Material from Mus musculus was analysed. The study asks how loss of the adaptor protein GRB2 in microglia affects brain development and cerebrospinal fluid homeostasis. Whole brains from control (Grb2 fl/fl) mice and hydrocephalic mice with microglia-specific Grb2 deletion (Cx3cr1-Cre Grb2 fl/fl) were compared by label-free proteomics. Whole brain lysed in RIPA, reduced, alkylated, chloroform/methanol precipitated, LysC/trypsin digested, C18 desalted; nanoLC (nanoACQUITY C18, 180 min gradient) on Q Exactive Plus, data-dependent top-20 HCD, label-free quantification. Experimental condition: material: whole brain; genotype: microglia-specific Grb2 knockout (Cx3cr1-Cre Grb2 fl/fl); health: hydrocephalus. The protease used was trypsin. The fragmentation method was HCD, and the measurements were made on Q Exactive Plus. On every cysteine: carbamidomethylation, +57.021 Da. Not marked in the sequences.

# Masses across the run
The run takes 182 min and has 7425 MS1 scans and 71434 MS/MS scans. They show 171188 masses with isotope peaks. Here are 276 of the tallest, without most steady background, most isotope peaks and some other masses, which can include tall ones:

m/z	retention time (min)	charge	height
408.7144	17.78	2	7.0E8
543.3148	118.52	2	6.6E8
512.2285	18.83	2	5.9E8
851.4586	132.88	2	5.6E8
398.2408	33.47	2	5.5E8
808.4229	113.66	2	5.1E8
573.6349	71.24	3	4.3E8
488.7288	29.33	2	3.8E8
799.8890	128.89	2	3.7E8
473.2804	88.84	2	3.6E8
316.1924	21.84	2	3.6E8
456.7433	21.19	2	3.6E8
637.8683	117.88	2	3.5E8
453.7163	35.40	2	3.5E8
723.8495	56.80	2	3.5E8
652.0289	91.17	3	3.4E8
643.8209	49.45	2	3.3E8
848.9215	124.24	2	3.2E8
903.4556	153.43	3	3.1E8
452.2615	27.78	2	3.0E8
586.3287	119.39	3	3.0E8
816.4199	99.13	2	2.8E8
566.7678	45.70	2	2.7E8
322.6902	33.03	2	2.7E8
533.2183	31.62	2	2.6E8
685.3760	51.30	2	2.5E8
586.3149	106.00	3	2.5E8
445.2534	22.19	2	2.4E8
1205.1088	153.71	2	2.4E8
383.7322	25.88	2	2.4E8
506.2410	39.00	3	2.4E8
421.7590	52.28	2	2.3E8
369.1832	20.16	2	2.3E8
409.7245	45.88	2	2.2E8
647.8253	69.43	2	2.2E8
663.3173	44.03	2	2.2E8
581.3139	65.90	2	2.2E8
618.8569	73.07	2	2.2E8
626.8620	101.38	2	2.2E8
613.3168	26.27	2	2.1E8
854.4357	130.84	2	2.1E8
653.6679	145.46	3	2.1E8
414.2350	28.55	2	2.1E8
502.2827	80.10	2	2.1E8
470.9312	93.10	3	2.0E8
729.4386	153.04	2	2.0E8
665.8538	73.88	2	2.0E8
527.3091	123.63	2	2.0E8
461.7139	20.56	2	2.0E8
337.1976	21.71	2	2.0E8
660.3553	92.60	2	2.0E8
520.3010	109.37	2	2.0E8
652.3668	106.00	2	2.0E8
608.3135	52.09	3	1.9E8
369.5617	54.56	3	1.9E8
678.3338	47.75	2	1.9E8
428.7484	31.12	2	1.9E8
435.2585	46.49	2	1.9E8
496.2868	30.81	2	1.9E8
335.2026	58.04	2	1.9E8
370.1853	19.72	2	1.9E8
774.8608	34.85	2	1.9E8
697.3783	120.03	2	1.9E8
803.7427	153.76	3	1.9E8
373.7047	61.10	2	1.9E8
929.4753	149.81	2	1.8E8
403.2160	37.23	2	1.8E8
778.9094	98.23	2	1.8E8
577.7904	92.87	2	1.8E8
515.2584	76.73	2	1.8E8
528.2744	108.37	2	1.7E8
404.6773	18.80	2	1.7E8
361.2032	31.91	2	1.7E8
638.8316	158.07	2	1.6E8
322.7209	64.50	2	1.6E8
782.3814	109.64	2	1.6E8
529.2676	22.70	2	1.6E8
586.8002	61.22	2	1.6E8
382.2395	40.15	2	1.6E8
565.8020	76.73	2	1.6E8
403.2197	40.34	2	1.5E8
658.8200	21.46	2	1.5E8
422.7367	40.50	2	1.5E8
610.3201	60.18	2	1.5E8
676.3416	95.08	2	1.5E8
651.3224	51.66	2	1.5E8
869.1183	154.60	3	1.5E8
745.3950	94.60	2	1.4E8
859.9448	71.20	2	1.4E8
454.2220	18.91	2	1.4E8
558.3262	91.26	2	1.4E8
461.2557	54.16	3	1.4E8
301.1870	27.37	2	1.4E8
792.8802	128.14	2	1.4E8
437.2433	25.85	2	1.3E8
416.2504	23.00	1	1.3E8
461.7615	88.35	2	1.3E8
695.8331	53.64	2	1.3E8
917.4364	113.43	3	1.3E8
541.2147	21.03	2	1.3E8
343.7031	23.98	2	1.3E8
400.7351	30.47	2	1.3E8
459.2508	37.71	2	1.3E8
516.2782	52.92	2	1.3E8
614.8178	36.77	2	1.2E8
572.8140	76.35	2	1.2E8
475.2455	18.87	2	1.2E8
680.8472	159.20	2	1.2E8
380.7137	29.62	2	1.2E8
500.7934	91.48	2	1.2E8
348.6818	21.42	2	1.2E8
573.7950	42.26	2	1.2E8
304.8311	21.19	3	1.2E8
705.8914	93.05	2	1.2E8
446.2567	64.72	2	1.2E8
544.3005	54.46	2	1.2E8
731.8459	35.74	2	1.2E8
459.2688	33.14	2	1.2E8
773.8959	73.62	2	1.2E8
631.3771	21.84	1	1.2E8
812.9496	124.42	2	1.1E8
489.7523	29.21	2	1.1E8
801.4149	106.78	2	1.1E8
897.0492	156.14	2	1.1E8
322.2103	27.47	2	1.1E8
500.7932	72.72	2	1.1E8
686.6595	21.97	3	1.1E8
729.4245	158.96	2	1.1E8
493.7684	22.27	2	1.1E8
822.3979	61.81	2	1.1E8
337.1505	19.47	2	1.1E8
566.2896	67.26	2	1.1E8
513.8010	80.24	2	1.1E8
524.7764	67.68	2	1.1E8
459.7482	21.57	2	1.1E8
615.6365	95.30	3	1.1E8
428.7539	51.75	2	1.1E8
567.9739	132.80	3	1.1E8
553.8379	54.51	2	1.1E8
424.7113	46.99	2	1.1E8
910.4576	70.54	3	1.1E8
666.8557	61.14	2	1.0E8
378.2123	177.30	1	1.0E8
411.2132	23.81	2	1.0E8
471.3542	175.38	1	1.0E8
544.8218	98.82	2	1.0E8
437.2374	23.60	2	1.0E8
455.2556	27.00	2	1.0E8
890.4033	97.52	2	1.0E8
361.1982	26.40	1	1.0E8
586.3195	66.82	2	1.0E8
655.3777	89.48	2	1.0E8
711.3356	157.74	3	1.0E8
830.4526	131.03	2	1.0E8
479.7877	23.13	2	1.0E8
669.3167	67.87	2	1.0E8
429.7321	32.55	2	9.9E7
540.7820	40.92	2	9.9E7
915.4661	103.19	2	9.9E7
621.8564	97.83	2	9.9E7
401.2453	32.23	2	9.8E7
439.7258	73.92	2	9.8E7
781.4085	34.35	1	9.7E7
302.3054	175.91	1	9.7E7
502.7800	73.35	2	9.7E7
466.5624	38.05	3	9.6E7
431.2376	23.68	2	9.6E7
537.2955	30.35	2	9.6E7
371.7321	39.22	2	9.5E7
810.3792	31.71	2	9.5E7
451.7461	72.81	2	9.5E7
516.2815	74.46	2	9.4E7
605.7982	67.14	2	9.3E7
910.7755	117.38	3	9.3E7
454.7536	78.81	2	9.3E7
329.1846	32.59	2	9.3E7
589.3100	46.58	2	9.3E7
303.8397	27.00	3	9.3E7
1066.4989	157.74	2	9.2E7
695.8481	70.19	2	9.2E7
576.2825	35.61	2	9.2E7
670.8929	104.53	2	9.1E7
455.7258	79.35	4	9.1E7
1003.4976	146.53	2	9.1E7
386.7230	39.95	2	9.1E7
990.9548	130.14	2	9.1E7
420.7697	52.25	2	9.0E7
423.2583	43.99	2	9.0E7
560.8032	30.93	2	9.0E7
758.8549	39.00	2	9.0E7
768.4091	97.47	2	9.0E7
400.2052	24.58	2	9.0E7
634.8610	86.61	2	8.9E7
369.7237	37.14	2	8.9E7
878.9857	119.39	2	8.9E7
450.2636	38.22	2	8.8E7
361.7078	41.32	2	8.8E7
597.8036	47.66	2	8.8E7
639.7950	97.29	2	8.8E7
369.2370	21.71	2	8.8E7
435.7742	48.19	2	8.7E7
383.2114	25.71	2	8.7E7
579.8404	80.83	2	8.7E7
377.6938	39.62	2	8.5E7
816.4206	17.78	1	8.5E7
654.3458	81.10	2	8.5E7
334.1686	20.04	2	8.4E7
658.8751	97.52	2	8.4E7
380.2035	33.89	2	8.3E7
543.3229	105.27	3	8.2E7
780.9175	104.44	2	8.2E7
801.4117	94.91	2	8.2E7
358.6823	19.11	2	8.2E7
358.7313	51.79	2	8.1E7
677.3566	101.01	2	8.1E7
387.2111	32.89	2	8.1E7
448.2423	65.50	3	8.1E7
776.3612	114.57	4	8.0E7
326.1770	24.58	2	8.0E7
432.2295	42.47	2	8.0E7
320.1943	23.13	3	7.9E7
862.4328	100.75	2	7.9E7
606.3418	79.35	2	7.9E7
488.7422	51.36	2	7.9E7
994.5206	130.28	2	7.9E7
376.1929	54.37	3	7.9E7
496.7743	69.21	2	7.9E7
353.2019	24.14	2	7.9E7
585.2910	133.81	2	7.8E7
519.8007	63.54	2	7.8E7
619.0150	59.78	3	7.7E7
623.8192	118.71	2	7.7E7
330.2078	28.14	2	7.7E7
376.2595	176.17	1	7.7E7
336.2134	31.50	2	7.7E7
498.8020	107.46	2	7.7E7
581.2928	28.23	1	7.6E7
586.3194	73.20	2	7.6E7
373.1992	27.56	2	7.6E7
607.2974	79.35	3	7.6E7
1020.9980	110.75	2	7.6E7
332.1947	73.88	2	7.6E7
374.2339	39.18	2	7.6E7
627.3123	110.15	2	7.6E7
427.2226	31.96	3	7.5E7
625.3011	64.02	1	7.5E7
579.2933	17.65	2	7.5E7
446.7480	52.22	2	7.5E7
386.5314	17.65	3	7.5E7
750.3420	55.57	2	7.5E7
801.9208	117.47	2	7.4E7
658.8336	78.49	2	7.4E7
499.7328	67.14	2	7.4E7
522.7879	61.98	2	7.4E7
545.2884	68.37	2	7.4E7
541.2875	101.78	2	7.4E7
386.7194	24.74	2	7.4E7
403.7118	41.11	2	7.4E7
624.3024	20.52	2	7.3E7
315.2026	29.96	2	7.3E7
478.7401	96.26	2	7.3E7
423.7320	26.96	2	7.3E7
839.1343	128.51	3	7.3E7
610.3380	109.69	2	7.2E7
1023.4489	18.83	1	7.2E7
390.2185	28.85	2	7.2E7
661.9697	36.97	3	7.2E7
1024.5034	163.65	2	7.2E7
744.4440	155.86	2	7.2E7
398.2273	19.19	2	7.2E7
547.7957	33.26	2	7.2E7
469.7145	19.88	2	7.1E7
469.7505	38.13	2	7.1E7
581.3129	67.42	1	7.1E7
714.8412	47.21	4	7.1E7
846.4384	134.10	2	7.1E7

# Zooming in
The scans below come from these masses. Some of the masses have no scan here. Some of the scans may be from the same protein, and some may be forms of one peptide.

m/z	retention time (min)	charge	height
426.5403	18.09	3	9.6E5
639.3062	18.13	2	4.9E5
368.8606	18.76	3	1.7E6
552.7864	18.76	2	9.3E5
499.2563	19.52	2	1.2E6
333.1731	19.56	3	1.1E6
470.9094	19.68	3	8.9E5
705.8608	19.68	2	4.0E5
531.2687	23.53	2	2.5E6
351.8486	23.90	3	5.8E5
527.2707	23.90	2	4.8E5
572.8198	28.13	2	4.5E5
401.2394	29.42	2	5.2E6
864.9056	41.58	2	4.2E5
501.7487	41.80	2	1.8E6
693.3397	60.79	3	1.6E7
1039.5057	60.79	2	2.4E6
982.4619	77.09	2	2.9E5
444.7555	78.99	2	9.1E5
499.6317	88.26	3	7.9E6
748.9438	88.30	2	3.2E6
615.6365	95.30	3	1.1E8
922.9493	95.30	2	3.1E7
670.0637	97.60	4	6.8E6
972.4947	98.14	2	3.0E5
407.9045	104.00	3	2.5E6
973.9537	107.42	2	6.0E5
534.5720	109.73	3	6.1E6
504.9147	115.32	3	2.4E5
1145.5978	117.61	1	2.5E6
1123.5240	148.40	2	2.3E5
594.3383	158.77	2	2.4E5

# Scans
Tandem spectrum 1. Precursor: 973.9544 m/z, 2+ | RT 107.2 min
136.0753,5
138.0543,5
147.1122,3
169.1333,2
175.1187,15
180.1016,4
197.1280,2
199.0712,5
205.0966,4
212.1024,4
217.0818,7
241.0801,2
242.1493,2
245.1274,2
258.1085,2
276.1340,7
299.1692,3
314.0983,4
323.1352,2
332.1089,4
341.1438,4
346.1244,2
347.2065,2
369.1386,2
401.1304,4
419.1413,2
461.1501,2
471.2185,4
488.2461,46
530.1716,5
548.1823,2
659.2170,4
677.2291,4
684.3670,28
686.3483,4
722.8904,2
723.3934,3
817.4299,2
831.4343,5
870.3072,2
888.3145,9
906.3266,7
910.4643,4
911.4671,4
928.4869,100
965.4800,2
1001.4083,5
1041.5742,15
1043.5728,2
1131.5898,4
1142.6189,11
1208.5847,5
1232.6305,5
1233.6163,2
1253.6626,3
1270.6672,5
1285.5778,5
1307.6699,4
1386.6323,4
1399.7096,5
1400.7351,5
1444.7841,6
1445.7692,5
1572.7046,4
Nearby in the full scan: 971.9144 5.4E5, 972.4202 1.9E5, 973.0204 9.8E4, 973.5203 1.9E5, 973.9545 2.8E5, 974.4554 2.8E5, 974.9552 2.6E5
Putative IDs: {"DTDSEEQTLPFPVPSER": "99%"}
From: E3 ubiquitin-protein ligase TRIM9 (Trim9, Q8C7M3)
Peak labels:
mz,ion
169.1333,int(PV-CO)
175.1187,y1
197.1280,int(PV)
199.0712,b2-H2O
217.0818,b2
245.1274,int(PF)
258.1085,int(EQ)
314.0983,b3-H2O
332.1089,b3
346.1244,int(SEE)
401.1304,b4-H2O
419.1413,b4
461.1501,int(DSEE)
471.2185,y4-NH3
488.2461,y4
530.1716,b5-H2O
548.1823,b5
659.2170,b6-H2O
677.2291,b6
684.3670,y6
831.4343,y7
888.3145,b8-H2O
906.3266,b8
911.4671,y8-NH3
928.4869,y8
1001.4083,b9-H2O
1041.5742,y9
1142.6189,y10
1270.6672,y11
1399.7096,y12

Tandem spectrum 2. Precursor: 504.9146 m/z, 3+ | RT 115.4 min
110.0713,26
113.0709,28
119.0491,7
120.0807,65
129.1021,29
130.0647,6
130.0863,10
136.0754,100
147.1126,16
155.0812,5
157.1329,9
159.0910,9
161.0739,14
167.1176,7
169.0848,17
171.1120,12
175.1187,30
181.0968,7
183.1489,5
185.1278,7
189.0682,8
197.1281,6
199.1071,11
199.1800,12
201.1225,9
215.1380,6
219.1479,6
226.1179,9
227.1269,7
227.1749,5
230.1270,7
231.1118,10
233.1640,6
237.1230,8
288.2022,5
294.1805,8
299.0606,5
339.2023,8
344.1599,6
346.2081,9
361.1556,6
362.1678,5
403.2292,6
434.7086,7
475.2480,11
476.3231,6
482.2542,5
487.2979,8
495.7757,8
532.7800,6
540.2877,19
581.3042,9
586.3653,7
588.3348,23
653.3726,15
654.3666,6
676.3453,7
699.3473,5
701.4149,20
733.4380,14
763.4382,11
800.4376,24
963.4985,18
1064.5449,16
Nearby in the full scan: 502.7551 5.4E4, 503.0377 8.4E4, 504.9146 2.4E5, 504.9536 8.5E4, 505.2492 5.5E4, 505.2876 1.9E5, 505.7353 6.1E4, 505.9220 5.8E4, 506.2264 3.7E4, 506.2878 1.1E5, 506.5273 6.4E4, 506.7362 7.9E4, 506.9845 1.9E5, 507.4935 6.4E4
Putative IDs: {"GMYPTYFLHLDR": "99%"}
From: Tubby protein (Tub, P50586)
Peak labels:
mz,ion
110.0713,imm H
120.0807,imm F
136.0754,imm Y
161.0739,a2
171.1120,int(PT-CO)
175.1187,y1
181.0968,int(PT-H2O)
189.0682,b2
199.1071,int(PT)
344.1599,int(YPT-H2O)
362.1678,int(YPT)
403.2292,y3
482.2542,y7++
532.7800,y8++
540.2877,y4
581.3042,y9++
653.3726,y5
800.4376,y6
963.4985,y7
1064.5449,y8

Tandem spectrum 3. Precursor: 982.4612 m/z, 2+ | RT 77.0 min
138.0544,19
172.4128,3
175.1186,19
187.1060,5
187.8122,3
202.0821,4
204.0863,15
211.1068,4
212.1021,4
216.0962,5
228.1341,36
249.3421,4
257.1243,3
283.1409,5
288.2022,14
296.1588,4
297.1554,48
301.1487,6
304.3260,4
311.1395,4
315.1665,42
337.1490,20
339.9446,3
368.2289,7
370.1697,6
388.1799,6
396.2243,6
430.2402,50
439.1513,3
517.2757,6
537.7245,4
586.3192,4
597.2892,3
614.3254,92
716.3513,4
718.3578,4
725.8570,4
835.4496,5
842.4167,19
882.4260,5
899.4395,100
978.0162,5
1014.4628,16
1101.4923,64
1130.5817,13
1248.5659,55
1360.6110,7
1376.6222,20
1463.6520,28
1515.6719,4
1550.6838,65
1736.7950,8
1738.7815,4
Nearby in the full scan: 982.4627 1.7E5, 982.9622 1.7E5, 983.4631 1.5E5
Putative IDs: {"INSVSSQFSDGPMPSPSAR": "99%"}
From: Receptor-type tyrosine-protein phosphatase N2 (Ptprn2, P80560)
Peak labels:
mz,ion
175.1186,y1
187.1060,int(SV)
202.0821,int(NS)
211.1068,b2-NH3
216.0962,int(SQ)
228.1341,b2
283.1409,int(NSV-H2O)
297.1554,b3-H2O
301.1487,int(NSV)
315.1665,b3
388.1799,int(NSVS)
396.2243,b4-H2O
430.2402,y4
517.2757,y5
614.3254,y6
716.3513,b7
842.4167,y8
899.4395,y9
1014.4628,y10
1101.4923,y11
1248.5659,y12
1376.6222,y13
1463.6520,y14
1550.6838,y15
1736.7950,y17

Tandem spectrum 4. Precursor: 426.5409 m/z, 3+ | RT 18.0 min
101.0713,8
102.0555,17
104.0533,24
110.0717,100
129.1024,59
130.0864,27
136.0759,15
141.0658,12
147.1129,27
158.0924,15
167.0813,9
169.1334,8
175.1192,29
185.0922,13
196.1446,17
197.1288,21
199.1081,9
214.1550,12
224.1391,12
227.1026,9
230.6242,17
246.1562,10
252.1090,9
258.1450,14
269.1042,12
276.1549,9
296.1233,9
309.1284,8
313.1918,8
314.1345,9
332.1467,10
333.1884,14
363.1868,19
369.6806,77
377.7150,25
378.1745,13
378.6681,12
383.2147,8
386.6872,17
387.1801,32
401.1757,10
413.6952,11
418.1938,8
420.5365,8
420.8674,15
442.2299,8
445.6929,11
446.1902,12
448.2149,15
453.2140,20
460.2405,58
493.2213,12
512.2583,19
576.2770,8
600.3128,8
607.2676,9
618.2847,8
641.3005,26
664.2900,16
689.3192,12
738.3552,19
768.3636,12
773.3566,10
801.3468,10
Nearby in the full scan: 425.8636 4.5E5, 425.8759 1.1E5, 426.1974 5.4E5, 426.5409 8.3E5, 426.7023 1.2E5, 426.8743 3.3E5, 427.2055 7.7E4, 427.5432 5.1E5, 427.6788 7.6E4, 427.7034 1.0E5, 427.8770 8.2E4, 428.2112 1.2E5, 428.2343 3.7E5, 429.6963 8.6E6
Putative IDs: {"QLMHNGHPSEK": "99%"}
From: Spectrin beta chain, non-erythrocytic 1 (Sptbn1, Q62261)
Peak labels:
mz,ion
101.0713,a1
102.0555,imm E
104.0533,imm M
110.0717,imm H
129.1024,y1-H2O
130.0864,y1-NH3
147.1129,y1
214.1550,a2
224.1391,b2-H2O
230.6242,y4++
258.1450,y2-H2O
276.1549,y2
296.1233,int(PSE-H2O)
309.1284,int(HNG)
314.1345,int(PSE)
363.1868,y3
401.1757,b7-NH3++
420.5365,prec-H2O+++
420.8674,prec-NH3+++
442.2299,y4-H2O
446.1902,int(HNGH)
453.2140,y8++
460.2405,y4
493.2213,b4-NH3
607.2676,b5-NH3
664.2900,b6-NH3
768.3636,y7
801.3468,b7-NH3

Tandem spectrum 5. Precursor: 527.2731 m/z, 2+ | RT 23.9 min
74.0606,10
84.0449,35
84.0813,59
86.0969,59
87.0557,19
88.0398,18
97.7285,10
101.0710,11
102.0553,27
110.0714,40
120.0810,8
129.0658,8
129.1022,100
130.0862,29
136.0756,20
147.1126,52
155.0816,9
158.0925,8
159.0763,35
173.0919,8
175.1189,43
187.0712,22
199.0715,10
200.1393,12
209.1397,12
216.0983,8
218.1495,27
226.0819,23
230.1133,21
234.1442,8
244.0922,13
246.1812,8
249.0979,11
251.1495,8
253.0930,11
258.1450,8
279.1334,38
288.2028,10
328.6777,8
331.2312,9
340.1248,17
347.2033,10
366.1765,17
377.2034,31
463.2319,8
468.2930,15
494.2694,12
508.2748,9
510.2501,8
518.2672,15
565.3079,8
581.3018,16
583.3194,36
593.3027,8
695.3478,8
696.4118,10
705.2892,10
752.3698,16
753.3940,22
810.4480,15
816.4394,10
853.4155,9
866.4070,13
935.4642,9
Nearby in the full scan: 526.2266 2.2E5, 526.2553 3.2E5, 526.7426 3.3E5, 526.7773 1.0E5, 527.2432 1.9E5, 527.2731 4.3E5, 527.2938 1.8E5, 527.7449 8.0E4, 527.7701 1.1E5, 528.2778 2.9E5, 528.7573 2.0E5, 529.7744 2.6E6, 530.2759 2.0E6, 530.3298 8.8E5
Putative IDs: {"ENNIDHIAK": "90%"}
From: Acyl-CoA-binding domain-containing protein 6 (Acbd6, Q9D061)
Peak labels:
mz,ion
84.0449,imm E-H2O
84.0813,imm K-NH3
86.0969,imm L/I
87.0557,imm N
88.0398,imm D
102.0553,a1
110.0714,imm H
129.1022,y1-H2O
130.0862,y1-NH3
147.1126,y1
200.1393,y2-H2O
216.0983,a2
218.1495,y2
226.0819,b2-H2O
244.0922,b2
331.2312,y3
340.1248,b3-H2O
366.1765,int(IDH)
468.2930,y4
518.2672,prec-H2O++
565.3079,y5-H2O
583.3194,y5
705.2892,b6-H2O
810.4480,y7
Probably co-isolated: DANGNSFATR/2 at m/z 526.74, with y1 175.1189, b2 187.0712, y3 347.2033, y4 494.2694, y5 581.3018, y6 695.3478, y7 752.3698, y8 866.4070

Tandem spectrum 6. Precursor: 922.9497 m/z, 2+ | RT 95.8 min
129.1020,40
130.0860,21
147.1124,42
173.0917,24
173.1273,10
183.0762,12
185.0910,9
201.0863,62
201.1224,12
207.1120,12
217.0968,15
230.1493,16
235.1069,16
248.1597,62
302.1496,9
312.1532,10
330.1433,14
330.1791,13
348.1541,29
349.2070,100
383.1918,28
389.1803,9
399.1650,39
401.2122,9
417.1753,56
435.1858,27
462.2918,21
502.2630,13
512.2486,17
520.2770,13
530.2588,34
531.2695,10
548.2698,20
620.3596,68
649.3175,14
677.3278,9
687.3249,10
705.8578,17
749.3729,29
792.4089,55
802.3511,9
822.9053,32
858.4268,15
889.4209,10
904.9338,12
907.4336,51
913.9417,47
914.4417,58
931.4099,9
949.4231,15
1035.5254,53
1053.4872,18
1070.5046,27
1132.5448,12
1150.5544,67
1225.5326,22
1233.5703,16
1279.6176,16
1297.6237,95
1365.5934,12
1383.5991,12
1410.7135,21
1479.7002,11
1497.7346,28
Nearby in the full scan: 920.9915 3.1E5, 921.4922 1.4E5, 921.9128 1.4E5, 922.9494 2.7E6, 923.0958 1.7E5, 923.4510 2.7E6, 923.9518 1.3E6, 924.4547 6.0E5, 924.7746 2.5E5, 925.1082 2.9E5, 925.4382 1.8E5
Putative IDs: {"EAFSLFDKDGDGTITTK": "99%"}
From: Calmodulin-1 (Calm1, P0DP26)
Peak labels:
mz,ion
129.1020,y1-H2O
130.0860,y1-NH3
147.1124,y1
173.0917,a2
173.1273,int(SL-CO)
183.0762,b2-H2O
201.0863,b2
201.1224,int(SL)
207.1120,int(FS-CO)
217.0968,int(FS-H2O)
230.1493,y2-H2O
235.1069,int(FS)
248.1597,y2
330.1433,b3-H2O
348.1541,b3
349.2070,y3
417.1753,b4-H2O
435.1858,b4
462.2918,y4
520.2770,a5
530.2588,b5-H2O
548.2698,b5
620.3596,y6
649.3175,y12++
677.3278,b6-H2O
705.8578,y13++
749.3729,y14++
792.4089,y8
822.9053,y15++
858.4268,y16++
889.4209,y9-H2O
907.4336,y9
913.9417,prec-H2O++
914.4417,prec-NH3++
1035.5254,y10
1053.4872,b9
1132.5448,y11-H2O
1150.5544,y11
1225.5326,b11
1279.6176,y12-H2O
1297.6237,y12
1365.5934,b13-H2O
1383.5991,b13
1410.7135,y13
1497.7346,y14

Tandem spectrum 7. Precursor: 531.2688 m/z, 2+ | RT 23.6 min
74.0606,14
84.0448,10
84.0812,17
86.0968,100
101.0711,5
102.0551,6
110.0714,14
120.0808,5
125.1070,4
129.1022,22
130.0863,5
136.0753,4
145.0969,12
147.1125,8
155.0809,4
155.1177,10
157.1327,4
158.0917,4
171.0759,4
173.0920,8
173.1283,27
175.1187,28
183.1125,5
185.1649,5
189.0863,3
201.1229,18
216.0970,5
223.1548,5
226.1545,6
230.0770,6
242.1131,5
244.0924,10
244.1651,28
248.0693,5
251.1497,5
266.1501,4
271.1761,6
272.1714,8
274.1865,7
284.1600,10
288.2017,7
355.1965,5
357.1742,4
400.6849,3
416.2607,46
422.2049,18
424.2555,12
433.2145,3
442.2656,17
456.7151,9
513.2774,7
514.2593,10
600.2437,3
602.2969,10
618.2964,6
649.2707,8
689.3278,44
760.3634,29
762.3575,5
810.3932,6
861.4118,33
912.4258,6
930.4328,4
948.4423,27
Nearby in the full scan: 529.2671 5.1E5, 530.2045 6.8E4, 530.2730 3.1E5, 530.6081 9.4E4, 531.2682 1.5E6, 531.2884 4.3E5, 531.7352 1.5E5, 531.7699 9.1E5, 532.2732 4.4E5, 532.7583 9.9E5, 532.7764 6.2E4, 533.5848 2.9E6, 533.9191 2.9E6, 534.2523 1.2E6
Putative IDs: {"LSTASCPTPK": "99%"}
From: Gephyrin (Gphn, Q8BUV3)
Peak labels:
mz,ion
74.0606,imm T
84.0812,imm K-NH3
86.0968,imm L/I
129.1022,y1-H2O
130.0863,y1-NH3
145.0969,int(TA-CO)
147.1125,y1
155.0809,int(TA-H2O)
171.0759,int(ST-H2O)
173.0920,int(TA)
173.1283,a2
183.1125,b2-H2O
189.0863,int(ST)
201.1229,b2
226.1545,y2-H2O
244.1651,y2
248.0693,int(SC)
284.1600,b3-H2O
355.1965,b4-H2O
422.2049,y8-H2O++
424.2555,y4-H2O
442.2656,y4
602.2969,y5
689.3278,y6
760.3634,y7
861.4118,y8
930.4328,y9-H2O
948.4423,y9

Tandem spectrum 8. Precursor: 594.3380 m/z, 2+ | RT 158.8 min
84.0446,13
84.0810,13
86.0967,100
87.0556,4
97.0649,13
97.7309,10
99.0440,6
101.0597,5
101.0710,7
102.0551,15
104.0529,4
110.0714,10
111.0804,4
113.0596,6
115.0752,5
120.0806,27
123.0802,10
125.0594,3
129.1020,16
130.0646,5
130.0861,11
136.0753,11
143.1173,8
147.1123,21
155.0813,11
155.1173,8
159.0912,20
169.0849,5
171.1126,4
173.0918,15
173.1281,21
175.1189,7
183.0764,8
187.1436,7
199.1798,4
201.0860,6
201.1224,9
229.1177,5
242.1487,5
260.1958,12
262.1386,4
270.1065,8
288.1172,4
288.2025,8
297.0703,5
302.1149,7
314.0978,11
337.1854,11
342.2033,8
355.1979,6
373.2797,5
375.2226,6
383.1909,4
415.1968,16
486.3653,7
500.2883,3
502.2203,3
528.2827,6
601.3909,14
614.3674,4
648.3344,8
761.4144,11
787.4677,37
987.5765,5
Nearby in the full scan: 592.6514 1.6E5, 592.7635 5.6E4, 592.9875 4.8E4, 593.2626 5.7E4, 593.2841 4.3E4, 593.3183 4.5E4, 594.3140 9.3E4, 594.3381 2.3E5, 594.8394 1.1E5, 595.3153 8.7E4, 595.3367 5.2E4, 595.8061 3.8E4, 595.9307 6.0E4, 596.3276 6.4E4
Putative IDs: {"EASIWDLLLK": "99%"}
From: MAGE family member E2 (Magee2, Q52KG3)
Peak labels:
mz,ion
84.0446,imm E-H2O
84.0810,imm K-NH3
86.0967,imm L/I
102.0551,a1
129.1020,y1-H2O
130.0861,y1-NH3
147.1123,y1
159.0912,imm W
173.0918,a2
173.1281,int(SI-CO)
183.0764,b2-H2O
201.0860,b2
201.1224,int(SI)
229.1177,int(DL)
260.1958,y2
270.1065,b3-H2O
288.1172,b3
302.1149,int(WD)
342.2033,int(DLL)
373.2797,y3
383.1909,b4-H2O
415.1968,int(IWD)
486.3653,y4
528.2827,int(IWDL)
601.3909,y5
787.4677,y6
987.5765,y8

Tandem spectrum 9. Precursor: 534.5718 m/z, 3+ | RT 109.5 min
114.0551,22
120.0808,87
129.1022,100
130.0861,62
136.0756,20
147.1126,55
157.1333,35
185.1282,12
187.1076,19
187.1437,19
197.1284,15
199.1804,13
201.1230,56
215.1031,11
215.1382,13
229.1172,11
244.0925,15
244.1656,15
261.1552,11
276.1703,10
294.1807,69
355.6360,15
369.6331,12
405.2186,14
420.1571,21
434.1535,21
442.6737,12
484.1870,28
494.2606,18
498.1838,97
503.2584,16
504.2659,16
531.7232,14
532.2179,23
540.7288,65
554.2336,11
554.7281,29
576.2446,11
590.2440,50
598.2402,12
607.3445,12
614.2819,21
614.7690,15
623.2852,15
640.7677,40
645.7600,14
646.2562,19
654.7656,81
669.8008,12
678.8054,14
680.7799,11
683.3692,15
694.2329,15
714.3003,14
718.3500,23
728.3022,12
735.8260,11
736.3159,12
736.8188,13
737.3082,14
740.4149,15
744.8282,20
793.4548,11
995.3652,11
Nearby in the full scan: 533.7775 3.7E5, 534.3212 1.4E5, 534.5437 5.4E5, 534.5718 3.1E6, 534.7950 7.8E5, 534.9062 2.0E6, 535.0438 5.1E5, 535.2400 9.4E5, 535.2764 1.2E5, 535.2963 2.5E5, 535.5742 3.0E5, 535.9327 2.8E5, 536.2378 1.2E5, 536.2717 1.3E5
Putative IDs: {"ADQLT(ph)EEQIAEFK": "55%"}
From: Calmodulin-1 (Calm1, P0DP26) (or a close relative), if the peptide is right
Peak labels:
mz,ion
120.0808,imm F
129.1022,y1-H2O
130.0861,y1-NH3
147.1126,y1
276.1703,y2-H2O
294.1807,y2
494.2606,y4
607.3445,y5
995.3652,b8

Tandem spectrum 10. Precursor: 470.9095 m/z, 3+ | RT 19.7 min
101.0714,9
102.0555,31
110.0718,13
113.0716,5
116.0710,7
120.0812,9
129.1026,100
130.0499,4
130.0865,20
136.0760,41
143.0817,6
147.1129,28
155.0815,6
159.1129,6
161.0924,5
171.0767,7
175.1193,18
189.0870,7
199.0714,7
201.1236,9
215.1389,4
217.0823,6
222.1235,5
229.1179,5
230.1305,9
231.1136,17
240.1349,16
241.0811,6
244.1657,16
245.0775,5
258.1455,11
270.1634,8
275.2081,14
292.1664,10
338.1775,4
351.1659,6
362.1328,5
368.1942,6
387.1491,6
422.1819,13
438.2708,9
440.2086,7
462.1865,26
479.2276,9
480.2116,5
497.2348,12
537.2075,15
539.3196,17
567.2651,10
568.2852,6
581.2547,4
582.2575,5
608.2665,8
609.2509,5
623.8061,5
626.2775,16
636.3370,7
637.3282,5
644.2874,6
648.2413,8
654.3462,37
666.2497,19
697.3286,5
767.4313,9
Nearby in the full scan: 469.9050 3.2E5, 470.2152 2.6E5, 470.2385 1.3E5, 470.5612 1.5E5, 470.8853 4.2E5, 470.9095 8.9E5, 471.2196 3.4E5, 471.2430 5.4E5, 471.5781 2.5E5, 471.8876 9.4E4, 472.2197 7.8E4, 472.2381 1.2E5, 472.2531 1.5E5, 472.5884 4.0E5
Putative IDs: {"EKQEEIDTYKK": "99%"}
From: ELKS/Rab6-interacting/CAST family member 1 (Erc1, Q99MI1)
Peak labels:
mz,ion
101.0714,imm Q
102.0555,a1
129.1026,y1-H2O
130.0865,y1-NH3
136.0760,imm Y
147.1129,y1
240.1349,b2-H2O
258.1455,b2
270.1634,y4++
275.2081,y2
368.1942,b3-H2O
387.1491,int(QEE)
438.2708,y3
497.2348,b4-H2O
539.3196,y4
568.2852,y9-H2O++
623.8061,b10-H2O++
626.2775,b5-H2O
636.3370,y5-H2O
644.2874,b5
654.3462,y5
767.4313,y6

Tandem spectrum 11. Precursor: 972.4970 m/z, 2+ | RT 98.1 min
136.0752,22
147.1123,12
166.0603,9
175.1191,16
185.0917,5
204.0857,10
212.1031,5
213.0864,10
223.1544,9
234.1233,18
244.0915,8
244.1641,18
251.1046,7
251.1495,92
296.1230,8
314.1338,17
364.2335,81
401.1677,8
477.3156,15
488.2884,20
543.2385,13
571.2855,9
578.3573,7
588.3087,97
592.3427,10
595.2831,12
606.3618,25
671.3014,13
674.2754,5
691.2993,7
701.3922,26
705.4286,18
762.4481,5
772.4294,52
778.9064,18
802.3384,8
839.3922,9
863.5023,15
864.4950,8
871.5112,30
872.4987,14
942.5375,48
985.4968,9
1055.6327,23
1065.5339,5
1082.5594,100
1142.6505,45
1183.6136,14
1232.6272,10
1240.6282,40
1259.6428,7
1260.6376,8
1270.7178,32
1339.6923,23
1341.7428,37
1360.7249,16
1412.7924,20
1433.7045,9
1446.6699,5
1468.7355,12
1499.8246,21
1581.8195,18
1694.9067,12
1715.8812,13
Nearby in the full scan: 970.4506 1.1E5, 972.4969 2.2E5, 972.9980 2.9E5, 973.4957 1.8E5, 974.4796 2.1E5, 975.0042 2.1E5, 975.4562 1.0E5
Putative IDs: {"MPSESAAQSLAVALPSQTR": "99%"}
From: Pleiotropic regulator 1 (Plrg1, Q922V4)
Peak labels:
mz,ion
175.1191,y1
296.1230,int(PSE-H2O)
314.1338,int(PSE)
401.1677,int(PSES)
543.2385,int(PSESAA)
571.2855,y5-NH3
588.3087,y5
674.2754,b7
701.3922,y6
772.4294,y7
802.3384,b8
871.5112,y8
942.5375,y9
1055.6327,y10
1142.6505,y11
1270.7178,y12
1341.7428,y13
1412.7924,y14
1499.8246,y15
1715.8812,y17
Probably co-isolated: LHIIEVGTPPTGNQPFPK/2 at m/z 973.03, with y1 147.1123, y2 244.1641, b2 251.1495, b3 364.2335, b4 477.3156, y4 488.2884, b5 606.3618, b6 705.4286, b7 762.4481, b8 863.5023, y10 1082.5594, y11 1183.6136, y12 1240.6282, y13 1339.6923, y14 1468.7355, y15 1581.8195, y16 1694.9067

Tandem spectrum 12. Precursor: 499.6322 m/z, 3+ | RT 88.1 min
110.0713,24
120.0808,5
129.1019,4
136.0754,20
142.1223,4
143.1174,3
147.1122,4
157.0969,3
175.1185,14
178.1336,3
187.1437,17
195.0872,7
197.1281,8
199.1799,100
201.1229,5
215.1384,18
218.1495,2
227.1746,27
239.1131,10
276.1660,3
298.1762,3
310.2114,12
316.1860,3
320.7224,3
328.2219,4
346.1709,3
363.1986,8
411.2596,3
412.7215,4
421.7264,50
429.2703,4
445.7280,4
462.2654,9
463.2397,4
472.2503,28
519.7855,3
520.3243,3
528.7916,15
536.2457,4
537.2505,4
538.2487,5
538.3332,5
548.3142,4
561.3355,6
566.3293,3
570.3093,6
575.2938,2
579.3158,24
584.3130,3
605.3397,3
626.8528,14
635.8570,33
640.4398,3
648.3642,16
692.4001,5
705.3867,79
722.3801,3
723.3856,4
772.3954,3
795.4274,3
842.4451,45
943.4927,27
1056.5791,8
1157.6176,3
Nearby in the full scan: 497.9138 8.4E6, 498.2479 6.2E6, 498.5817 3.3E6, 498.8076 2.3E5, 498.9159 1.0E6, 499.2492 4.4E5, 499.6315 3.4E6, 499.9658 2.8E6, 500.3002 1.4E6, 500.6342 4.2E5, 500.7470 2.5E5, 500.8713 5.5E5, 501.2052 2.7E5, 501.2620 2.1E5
Putative IDs: {"LILTLTHGSVVSTR": "99%"}
From: Fatty acid-binding protein, heart (Fabp3, P11404)
Peak labels:
mz,ion
110.0713,imm H
175.1185,y1
187.1437,int(LT-CO)
195.0872,int(HG)
197.1281,int(LT-H2O)
199.1799,a2
215.1384,int(LT)
227.1746,b2
239.1131,int(TH)
276.1660,y2
298.1762,int(TLT-H2O)
310.2114,int(ILT-H2O)
316.1860,int(TLT)
328.2219,int(ILT)
346.1709,y3-NH3
363.1986,y3
412.7215,y8-H2O++
421.7264,y8++
429.2703,int(LTLT)
462.2654,y4
463.2397,y9-H2O++
472.2503,y9++
519.7855,y10-H2O++
528.7916,y10++
561.3355,y5
570.3093,y11-H2O++
579.3158,y11++
626.8528,y12-H2O++
635.8570,y12++
648.3642,y6
692.4001,y13++
705.3867,y7
842.4451,y8
943.4927,y9
1056.5791,y10
1157.6176,y11

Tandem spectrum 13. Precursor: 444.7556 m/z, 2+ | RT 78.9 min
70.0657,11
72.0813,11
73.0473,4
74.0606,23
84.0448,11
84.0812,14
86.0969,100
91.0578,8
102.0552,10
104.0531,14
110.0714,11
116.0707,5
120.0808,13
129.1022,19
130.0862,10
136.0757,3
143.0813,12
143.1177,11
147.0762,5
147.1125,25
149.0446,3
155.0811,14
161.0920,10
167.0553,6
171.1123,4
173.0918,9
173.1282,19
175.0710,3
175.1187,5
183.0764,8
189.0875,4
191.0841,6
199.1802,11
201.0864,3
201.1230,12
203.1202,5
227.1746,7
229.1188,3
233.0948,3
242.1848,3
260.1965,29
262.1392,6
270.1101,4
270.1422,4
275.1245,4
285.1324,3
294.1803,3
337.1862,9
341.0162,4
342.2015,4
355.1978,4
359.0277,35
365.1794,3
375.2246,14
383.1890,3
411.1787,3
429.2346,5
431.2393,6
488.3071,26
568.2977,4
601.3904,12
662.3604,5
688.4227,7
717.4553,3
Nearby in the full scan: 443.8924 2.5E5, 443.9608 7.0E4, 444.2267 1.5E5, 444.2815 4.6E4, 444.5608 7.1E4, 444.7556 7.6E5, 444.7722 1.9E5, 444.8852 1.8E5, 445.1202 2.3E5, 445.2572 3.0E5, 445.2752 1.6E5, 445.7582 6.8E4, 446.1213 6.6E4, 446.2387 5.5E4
Putative IDs: {"EASLLDIK": "99%"}
From: ELKS/Rab6-interacting/CAST family member 1 (Erc1, Q99MI1)
Peak labels:
mz,ion
84.0448,imm E-H2O
84.0812,imm K-NH3
86.0969,imm L/I
102.0552,a1
129.1022,y1-H2O
130.0862,y1-NH3
147.1125,y1
173.0918,a2
183.0764,b2-H2O
201.0864,b2
242.1848,y2-H2O
260.1965,y2
270.1101,b3-H2O
342.2015,int(LLD)
375.2246,y3
383.1890,b4-H2O
429.2346,int(SLLD)
488.3071,y4
601.3904,y5
688.4227,y6

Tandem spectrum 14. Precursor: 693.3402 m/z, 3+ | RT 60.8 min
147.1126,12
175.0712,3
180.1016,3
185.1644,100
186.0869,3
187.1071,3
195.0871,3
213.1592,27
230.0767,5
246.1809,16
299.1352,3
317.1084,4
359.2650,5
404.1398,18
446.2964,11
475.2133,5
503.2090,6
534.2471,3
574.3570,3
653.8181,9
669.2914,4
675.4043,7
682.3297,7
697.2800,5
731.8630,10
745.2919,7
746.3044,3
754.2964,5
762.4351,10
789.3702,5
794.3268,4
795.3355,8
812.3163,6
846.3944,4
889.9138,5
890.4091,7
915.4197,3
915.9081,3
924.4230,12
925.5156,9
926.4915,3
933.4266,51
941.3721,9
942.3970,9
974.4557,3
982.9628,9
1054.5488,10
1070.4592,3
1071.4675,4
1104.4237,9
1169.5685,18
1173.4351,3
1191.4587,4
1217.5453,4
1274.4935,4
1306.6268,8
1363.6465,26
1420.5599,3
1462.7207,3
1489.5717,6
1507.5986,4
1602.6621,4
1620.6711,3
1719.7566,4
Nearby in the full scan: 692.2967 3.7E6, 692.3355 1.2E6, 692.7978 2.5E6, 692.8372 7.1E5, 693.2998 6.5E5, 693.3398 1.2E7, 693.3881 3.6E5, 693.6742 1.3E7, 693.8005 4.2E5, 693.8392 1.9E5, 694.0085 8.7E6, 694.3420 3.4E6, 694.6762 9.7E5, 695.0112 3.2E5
Putative IDs: {"IVSSNDVGHDEYSTQSLVK": "99%"}
From: Spectrin beta chain, non-erythrocytic 1 (Sptbn1, Q62261)
Peak labels:
mz,ion
147.1126,y1
175.0712,int(SS)
185.1644,a2
187.1071,int(VS)
195.0871,int(GH)
213.1592,b2
230.0767,int(ND)
246.1809,y2
317.1084,int(SND)
359.2650,y3
404.1398,int(SSND)
446.2964,y4
574.3570,y5
653.8181,y11++
675.4043,y6
682.3297,y12++
731.8630,y13++
762.4351,y7
789.3702,y14++
846.3944,y15++
889.9138,y16++
890.4091,y16++ isotope
924.4230,y17-H2O++
933.4266,y17++
974.4557,y18-NH3++
982.9628,y18++
1054.5488,y9
1169.5685,y10
1306.6268,y11
1363.6465,y12
1462.7207,y13
1719.7566,b16

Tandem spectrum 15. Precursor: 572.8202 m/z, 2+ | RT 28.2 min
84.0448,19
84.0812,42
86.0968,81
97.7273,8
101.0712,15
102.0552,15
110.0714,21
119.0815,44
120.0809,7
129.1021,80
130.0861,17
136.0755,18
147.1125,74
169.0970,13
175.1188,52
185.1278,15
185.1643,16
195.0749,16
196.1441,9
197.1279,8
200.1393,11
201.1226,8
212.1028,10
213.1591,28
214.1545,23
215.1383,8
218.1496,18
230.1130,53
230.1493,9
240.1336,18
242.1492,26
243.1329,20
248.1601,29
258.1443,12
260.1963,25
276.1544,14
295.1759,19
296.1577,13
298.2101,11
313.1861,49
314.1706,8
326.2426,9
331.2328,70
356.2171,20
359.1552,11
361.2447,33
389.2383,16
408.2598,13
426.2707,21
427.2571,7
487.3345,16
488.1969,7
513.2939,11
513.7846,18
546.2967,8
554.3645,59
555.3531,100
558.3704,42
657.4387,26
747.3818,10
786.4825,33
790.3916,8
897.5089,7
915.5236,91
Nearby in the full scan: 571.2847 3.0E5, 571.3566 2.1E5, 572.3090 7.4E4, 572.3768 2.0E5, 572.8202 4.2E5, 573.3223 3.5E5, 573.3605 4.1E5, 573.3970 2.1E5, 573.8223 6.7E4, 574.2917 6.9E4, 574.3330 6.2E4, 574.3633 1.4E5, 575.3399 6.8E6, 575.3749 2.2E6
Putative IDs: {"TQEEVAALKR": "99%"}
From: ELKS/Rab6-interacting/CAST family member 1 (Erc1, Q99MI1)
Peak labels:
mz,ion
84.0448,imm E-H2O
84.0812,imm K-NH3
86.0968,imm L/I
101.0712,imm Q
102.0552,imm E
175.1188,y1
212.1028,b2-H2O
230.1130,b2
242.1492,int(VAA)
359.1552,b3
487.3345,y4
488.1969,b4
513.2939,y9-H2O++
513.7846,y9-NH3++
558.3704,y5
657.4387,y6
786.4825,y7
897.5089,y8-H2O
915.5236,y8

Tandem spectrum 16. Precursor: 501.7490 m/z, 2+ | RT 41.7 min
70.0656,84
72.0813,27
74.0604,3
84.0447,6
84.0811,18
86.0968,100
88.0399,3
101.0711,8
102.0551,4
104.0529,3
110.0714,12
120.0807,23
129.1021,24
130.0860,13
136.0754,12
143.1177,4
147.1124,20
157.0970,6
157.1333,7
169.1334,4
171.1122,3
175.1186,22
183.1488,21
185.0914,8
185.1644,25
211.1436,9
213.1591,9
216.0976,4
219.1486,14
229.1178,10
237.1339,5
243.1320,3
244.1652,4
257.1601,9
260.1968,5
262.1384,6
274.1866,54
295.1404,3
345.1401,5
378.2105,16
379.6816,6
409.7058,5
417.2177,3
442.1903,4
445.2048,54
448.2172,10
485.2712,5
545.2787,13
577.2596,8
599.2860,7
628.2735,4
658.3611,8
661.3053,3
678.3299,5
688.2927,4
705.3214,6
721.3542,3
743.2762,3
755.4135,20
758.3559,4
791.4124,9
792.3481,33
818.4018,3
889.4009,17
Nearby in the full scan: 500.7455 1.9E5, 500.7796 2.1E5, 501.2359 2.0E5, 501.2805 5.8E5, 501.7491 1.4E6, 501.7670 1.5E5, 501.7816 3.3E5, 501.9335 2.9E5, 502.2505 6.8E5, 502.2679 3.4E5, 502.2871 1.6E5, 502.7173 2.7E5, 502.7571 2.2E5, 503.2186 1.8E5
Putative IDs: {"LPSQEWDK": "99%"}
From: Alpha-1,3/1,6-mannosyltransferase ALG2 (Alg2, Q9DBE8)
Peak labels:
mz,ion
70.0656,imm P
84.0447,imm E-H2O
84.0811,imm K-NH3
86.0968,imm L/I
88.0399,imm D
101.0711,imm Q
102.0551,imm E
129.1021,y1-H2O
130.0860,y1-NH3
147.1124,y1
157.0970,int(PS-CO)
183.1488,a2
185.0914,int(PS)
211.1436,b2
216.0976,int(SQ)
262.1384,y2
345.1401,int(SQE)
442.1903,int(PSQE)
445.2048,y7++
448.2172,y3
577.2596,y4
628.2735,int(PSQEW)
688.2927,y5-NH3
705.3214,y5
792.3481,y6
889.4009,y7

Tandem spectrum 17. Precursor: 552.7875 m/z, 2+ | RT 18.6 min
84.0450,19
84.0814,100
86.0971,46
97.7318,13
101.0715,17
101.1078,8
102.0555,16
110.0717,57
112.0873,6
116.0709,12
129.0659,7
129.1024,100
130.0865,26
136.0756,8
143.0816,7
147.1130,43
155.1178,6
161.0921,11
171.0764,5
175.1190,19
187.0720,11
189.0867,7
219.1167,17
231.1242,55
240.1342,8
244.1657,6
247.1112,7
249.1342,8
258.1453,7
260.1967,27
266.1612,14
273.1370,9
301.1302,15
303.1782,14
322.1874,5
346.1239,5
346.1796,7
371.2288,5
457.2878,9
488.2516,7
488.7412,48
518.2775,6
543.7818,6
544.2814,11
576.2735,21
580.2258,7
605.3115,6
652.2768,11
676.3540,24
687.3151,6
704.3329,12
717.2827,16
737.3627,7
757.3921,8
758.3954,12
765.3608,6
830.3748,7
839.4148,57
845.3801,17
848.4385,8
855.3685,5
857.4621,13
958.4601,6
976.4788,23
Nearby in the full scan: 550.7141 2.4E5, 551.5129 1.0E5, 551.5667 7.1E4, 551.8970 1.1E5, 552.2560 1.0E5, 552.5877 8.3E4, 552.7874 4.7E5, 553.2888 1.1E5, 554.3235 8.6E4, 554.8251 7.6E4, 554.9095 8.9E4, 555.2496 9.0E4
Putative IDs: {"KHYASEEIK": "99%"}
From: Spectrin beta chain, non-erythrocytic 1 (Sptbn1, Q62261)
Peak labels:
mz,ion
84.0450,imm E-H2O
84.0814,imm K-NH3
86.0971,imm L/I
101.1078,a1
102.0555,imm E
110.0717,imm H
129.1024,y1-H2O
130.0865,y1-NH3
136.0756,imm Y
147.1130,y1
249.1342,b2-NH3
260.1967,y2
266.1612,b2
346.1239,int(SEE)
371.2288,y3-H2O
488.7412,y8++
518.2775,y4
543.7818,prec-H2O++
605.3115,y5
676.3540,y6
839.4148,y7
845.3801,b7
958.4601,b8
976.4788,y8

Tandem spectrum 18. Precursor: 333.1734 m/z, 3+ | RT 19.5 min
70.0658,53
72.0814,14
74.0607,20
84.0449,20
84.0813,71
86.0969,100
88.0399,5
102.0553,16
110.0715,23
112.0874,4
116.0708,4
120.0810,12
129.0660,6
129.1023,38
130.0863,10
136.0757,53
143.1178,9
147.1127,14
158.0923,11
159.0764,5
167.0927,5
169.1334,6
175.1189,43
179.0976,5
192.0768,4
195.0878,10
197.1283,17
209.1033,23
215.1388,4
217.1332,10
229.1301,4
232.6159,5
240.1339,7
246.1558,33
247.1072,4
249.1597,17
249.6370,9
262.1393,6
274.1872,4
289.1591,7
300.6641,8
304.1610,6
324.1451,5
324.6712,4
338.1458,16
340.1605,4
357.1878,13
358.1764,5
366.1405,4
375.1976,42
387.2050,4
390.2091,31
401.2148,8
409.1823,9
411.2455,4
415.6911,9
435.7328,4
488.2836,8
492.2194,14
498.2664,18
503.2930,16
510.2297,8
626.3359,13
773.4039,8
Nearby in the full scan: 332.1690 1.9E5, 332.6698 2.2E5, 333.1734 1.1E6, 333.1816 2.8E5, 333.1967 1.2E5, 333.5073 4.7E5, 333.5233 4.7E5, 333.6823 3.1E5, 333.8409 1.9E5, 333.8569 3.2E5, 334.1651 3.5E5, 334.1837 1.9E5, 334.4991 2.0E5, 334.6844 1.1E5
Putative IDs: {"AHEATLEAR": "99%"}
From: ELKS/Rab6-interacting/CAST family member 1 (Erc1, Q99MI1)
Peak labels:
mz,ion
74.0607,imm T
84.0449,imm E-H2O
86.0969,imm L/I
102.0553,imm E
110.0715,imm H
112.0874,imm R-NH3
158.0923,y1-NH3
175.1189,y1
179.0976,y3-H2O++
209.1033,b2
229.1301,y2-NH3
246.1558,y2
338.1458,b3
357.1878,y3-H2O
375.1976,y3
409.1823,b4
488.2836,y4
492.2194,b5-H2O
510.2297,b5

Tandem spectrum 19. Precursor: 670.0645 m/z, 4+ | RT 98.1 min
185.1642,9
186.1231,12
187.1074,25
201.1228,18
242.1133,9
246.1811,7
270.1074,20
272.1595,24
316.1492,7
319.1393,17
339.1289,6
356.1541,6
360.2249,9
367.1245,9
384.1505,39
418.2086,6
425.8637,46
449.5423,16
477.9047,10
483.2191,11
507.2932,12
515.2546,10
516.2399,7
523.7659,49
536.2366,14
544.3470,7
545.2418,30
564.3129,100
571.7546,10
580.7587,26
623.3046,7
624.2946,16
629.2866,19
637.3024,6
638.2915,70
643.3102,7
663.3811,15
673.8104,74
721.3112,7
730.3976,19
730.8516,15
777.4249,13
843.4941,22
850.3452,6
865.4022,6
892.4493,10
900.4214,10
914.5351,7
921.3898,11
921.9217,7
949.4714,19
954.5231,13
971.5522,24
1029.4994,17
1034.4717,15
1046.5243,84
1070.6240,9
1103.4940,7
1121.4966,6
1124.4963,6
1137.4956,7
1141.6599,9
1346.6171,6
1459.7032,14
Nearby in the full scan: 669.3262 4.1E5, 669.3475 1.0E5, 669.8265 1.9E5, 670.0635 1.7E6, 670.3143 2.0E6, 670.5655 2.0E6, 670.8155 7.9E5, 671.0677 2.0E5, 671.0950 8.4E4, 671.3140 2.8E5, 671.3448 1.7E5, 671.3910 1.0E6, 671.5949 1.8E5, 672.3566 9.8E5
Putative IDs: no confident match

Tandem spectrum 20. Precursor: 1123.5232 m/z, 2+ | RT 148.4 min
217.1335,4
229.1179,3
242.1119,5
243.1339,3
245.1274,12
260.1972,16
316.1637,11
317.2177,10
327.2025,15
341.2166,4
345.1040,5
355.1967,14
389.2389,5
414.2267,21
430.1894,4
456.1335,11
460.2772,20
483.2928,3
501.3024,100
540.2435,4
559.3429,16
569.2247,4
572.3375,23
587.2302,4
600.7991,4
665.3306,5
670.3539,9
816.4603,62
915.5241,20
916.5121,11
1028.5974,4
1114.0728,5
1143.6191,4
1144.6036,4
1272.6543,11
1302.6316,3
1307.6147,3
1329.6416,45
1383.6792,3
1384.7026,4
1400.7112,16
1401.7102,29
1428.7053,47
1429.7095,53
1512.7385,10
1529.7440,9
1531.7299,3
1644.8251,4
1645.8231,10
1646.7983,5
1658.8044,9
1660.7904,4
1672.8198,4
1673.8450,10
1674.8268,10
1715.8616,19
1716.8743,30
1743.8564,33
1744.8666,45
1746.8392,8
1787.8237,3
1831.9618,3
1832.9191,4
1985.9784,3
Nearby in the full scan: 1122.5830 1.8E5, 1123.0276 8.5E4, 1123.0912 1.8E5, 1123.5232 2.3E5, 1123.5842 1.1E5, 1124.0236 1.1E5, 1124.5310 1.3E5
Putative IDs: {"GDGDLEEQEEDIDQIVAEIK selected as M+1": "99%"}
From: Amyloid-beta A4 precursor protein-binding family A member 2 (Apba2, P98084)
Peak labels:
mz,ion
260.1972,y2
345.1040,b4
389.2389,y3
460.2772,y4
559.3429,y5
569.2247,b6-H2O
587.2302,b6
915.5241,y8
1028.5974,y9
1143.6191,y10
1272.6543,y11
1383.6792,y12-H2O
1384.7026,y12-NH3
1401.7102,y12
1512.7385,y13-NH3
1529.7440,y13
1658.8044,y14
1787.8237,y15

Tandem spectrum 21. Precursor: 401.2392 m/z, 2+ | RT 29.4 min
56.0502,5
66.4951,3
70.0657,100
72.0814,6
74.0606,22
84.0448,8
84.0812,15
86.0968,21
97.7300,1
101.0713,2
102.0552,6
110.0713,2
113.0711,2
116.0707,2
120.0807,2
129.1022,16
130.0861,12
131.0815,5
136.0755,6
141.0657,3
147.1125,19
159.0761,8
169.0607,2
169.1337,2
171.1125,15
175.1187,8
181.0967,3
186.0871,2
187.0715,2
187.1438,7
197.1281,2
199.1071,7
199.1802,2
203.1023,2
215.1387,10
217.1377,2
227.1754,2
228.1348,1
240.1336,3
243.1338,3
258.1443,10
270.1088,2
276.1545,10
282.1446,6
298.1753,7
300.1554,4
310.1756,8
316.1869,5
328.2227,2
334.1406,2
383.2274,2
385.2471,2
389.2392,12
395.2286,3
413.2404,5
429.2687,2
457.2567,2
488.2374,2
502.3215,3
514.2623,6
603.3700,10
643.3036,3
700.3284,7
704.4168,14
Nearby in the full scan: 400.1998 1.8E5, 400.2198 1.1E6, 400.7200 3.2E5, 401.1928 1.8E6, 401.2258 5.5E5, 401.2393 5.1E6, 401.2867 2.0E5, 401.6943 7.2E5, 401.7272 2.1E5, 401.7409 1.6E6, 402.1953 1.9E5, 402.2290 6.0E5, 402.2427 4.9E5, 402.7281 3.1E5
Putative IDs: {"PTTIIEK": "98%"}
From: Fatty acid-binding protein, heart (Fabp3, P11404)
Peak labels:
mz,ion
70.0657,imm P
74.0606,imm T
84.0448,imm E-H2O
84.0812,imm K-NH3
86.0968,imm L/I
102.0552,imm E
129.1022,y1-H2O
130.0861,y1-NH3
147.1125,y1
171.1125,a2
181.0967,b2-H2O
187.1438,int(TI-CO)
197.1281,int(TI-H2O)
199.1071,b2
199.1802,int(II-CO)
203.1023,int(TT)
215.1387,int(TI)
227.1754,int(II)
243.1338,int(IE)
258.1443,y2-H2O
276.1545,y2
282.1446,b3-H2O
298.1753,int(TTI-H2O)
300.1554,b3
316.1869,int(TTI)
328.2227,int(TII)
389.2392,y3
395.2286,b4-H2O
413.2404,b4
429.2687,int(TTII)
502.3215,y4
603.3700,y5
704.4168,y6

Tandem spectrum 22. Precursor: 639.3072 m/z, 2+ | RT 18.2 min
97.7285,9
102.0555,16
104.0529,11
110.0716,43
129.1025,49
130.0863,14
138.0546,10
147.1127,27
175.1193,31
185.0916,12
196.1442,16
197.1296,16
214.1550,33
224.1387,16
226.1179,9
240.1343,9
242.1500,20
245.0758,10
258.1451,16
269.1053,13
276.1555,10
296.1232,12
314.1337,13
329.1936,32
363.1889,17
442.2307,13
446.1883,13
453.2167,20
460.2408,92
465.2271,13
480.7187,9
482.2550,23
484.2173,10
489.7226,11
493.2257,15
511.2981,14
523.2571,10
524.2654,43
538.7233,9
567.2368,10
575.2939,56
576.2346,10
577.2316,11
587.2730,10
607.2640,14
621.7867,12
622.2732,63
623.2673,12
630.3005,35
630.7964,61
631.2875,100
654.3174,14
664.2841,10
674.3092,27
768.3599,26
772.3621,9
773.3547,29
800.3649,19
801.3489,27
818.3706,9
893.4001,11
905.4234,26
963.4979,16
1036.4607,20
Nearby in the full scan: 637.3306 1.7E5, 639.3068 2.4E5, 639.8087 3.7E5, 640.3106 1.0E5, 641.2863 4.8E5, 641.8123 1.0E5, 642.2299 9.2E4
The same neutral mass as scan 4, in a different charge state and at about the same time. Shared peaks include that scan's y1, y2, y3, y4, y7 and y8++.
Putative IDs: {"QLMHNGHPSEK": "99%"}
From: Spectrin beta chain, non-erythrocytic 1 (Sptbn1, Q62261)
Peak labels:
mz,ion
102.0555,imm E
104.0529,imm M
110.0716,imm H
129.1025,y1-H2O
130.0863,y1-NH3
147.1127,y1
185.0916,int(PS)
214.1550,a2
224.1387,b2-H2O
242.1500,b2
258.1451,y2-H2O
269.1053,int(MH)
276.1555,y2
296.1232,int(PSE-H2O)
314.1337,int(PSE)
363.1889,y3
442.2307,y4-H2O
446.1883,int(HNGH)
453.2167,y8++
460.2408,y4
493.2257,b4-NH3
607.2640,b5-NH3
630.3005,prec-H2O++
630.7964,prec-NH3++
654.3174,y6
664.2841,b6-NH3
768.3599,y7
800.3649,b7-H2O
801.3489,b7-NH3
818.3706,b7
905.4234,y8
1036.4607,y9

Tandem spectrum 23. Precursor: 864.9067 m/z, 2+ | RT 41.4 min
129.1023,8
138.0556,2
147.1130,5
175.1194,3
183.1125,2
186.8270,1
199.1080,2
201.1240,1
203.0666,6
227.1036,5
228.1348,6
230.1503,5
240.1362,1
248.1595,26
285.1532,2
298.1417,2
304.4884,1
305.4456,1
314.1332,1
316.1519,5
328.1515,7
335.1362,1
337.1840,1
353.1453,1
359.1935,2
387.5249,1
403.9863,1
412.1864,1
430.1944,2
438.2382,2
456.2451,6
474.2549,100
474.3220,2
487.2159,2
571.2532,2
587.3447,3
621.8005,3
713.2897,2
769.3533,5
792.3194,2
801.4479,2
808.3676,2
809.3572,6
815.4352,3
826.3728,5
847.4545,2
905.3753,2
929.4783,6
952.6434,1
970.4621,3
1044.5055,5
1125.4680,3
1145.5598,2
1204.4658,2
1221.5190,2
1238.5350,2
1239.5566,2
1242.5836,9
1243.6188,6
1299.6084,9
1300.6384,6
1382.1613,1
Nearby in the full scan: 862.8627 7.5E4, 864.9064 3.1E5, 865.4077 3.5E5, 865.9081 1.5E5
Putative IDs: {"SDLNGPTDNNNIPETK": "99%"}
From: Amyloid-beta A4 precursor protein-binding family A member 2 (Apba2, P98084)
Peak labels:
mz,ion
129.1023,y1-H2O
147.1130,y1
199.1080,int(PT)
203.0666,b2
227.1036,int(PE)
228.1348,int(LN)
230.1503,y2-H2O
248.1595,y2
298.1417,b3-H2O
314.1332,int(PTD)
316.1519,b3
328.1515,int(PET)
359.1935,y3-H2O
412.1864,b4-H2O
430.1944,b4
456.2451,y4-H2O
474.2549,y4
487.2159,b5
587.3447,y5
621.8005,y11++
815.4352,y7
929.4783,y8
1044.5055,y9
1145.5598,y10
1238.5350,b12-NH3
1242.5836,y11
1299.6084,y12

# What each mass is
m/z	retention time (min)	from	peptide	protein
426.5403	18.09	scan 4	QLMHNGHPSEK	Sptbn1
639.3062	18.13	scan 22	QLMHNGHPSEK	Sptbn1
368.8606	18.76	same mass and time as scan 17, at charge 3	KHYASEEIK	Sptbn1
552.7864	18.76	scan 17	KHYASEEIK	Sptbn1
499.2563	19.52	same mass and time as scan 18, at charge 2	AHEATLEAR	Erc1
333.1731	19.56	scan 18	AHEATLEAR	Erc1
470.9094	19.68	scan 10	EKQEEIDTYKK	Erc1
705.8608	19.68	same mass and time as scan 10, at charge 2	EKQEEIDTYKK	Erc1
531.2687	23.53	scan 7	LSTASCPTPK	Gphn
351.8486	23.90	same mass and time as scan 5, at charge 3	ENNIDHIAK	Acbd6
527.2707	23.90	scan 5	ENNIDHIAK	Acbd6
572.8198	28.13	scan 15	TQEEVAALKR	Erc1
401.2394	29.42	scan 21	PTTIIEK	Fabp3
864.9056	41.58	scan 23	SDLNGPTDNNNIPETK	Apba2
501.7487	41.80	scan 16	LPSQEWDK	Alg2
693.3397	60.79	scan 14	IVSSNDVGHDEYSTQSLVK	Sptbn1
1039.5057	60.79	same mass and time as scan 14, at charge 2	IVSSNDVGHDEYSTQSLVK	Sptbn1
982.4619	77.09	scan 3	INSVSSQFSDGPMPSPSAR	Ptprn2
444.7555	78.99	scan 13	EASLLDIK	Erc1
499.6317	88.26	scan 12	LILTLTHGSVVSTR	Fabp3
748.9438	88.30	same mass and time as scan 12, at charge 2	LILTLTHGSVVSTR	Fabp3
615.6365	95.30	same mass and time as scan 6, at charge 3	EAFSLFDKDGDGTITTK	Calm1
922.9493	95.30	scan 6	EAFSLFDKDGDGTITTK	Calm1
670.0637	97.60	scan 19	unknown	-
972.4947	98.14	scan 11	MPSESAAQSLAVALPSQTR	Plrg1
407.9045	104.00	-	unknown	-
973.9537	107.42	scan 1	DTDSEEQTLPFPVPSER	Trim9
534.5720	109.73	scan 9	ADQLT(ph)EEQIAEFK (uncertain)	Calm1 (or a close relative), if the peptide is right
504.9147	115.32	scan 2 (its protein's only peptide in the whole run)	GMYPTYFLHLDR	Tub (rests on one peptide)
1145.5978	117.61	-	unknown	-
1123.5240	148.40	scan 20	GDGDLEEQEEDIDQIVAEIK selected as M+1	Apba2
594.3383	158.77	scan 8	EASIWDLLLK	Magee2

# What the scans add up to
- Scans 4, 14, 17 and 22: 3 peptides of Spectrin beta chain, non-erythrocytic 1 (Sptbn1, Q62261). These scans cover residues 766-784, 914-924 and 1981-1989 of its 2363 residues.
- Scans 10, 13, 15 and 18: 4 peptides of ELKS/Rab6-interacting/CAST family member 1 (Erc1, Q99MI1). These scans cover residues 642-652, 672-679, 720-728 and 958-967 of its 1120 residues.
- Scans 12 and 21: 2 peptides of Fatty acid-binding protein, heart (Fabp3, P11404). These scans cover residues 39-45 and 114-127 of its 133 residues.
- Scans 20 and 23: 2 peptides of Amyloid-beta A4 precursor protein-binding family A member 2 (Apba2, P98084). These scans cover residues 216-235 and 332-347 of its 750 residues.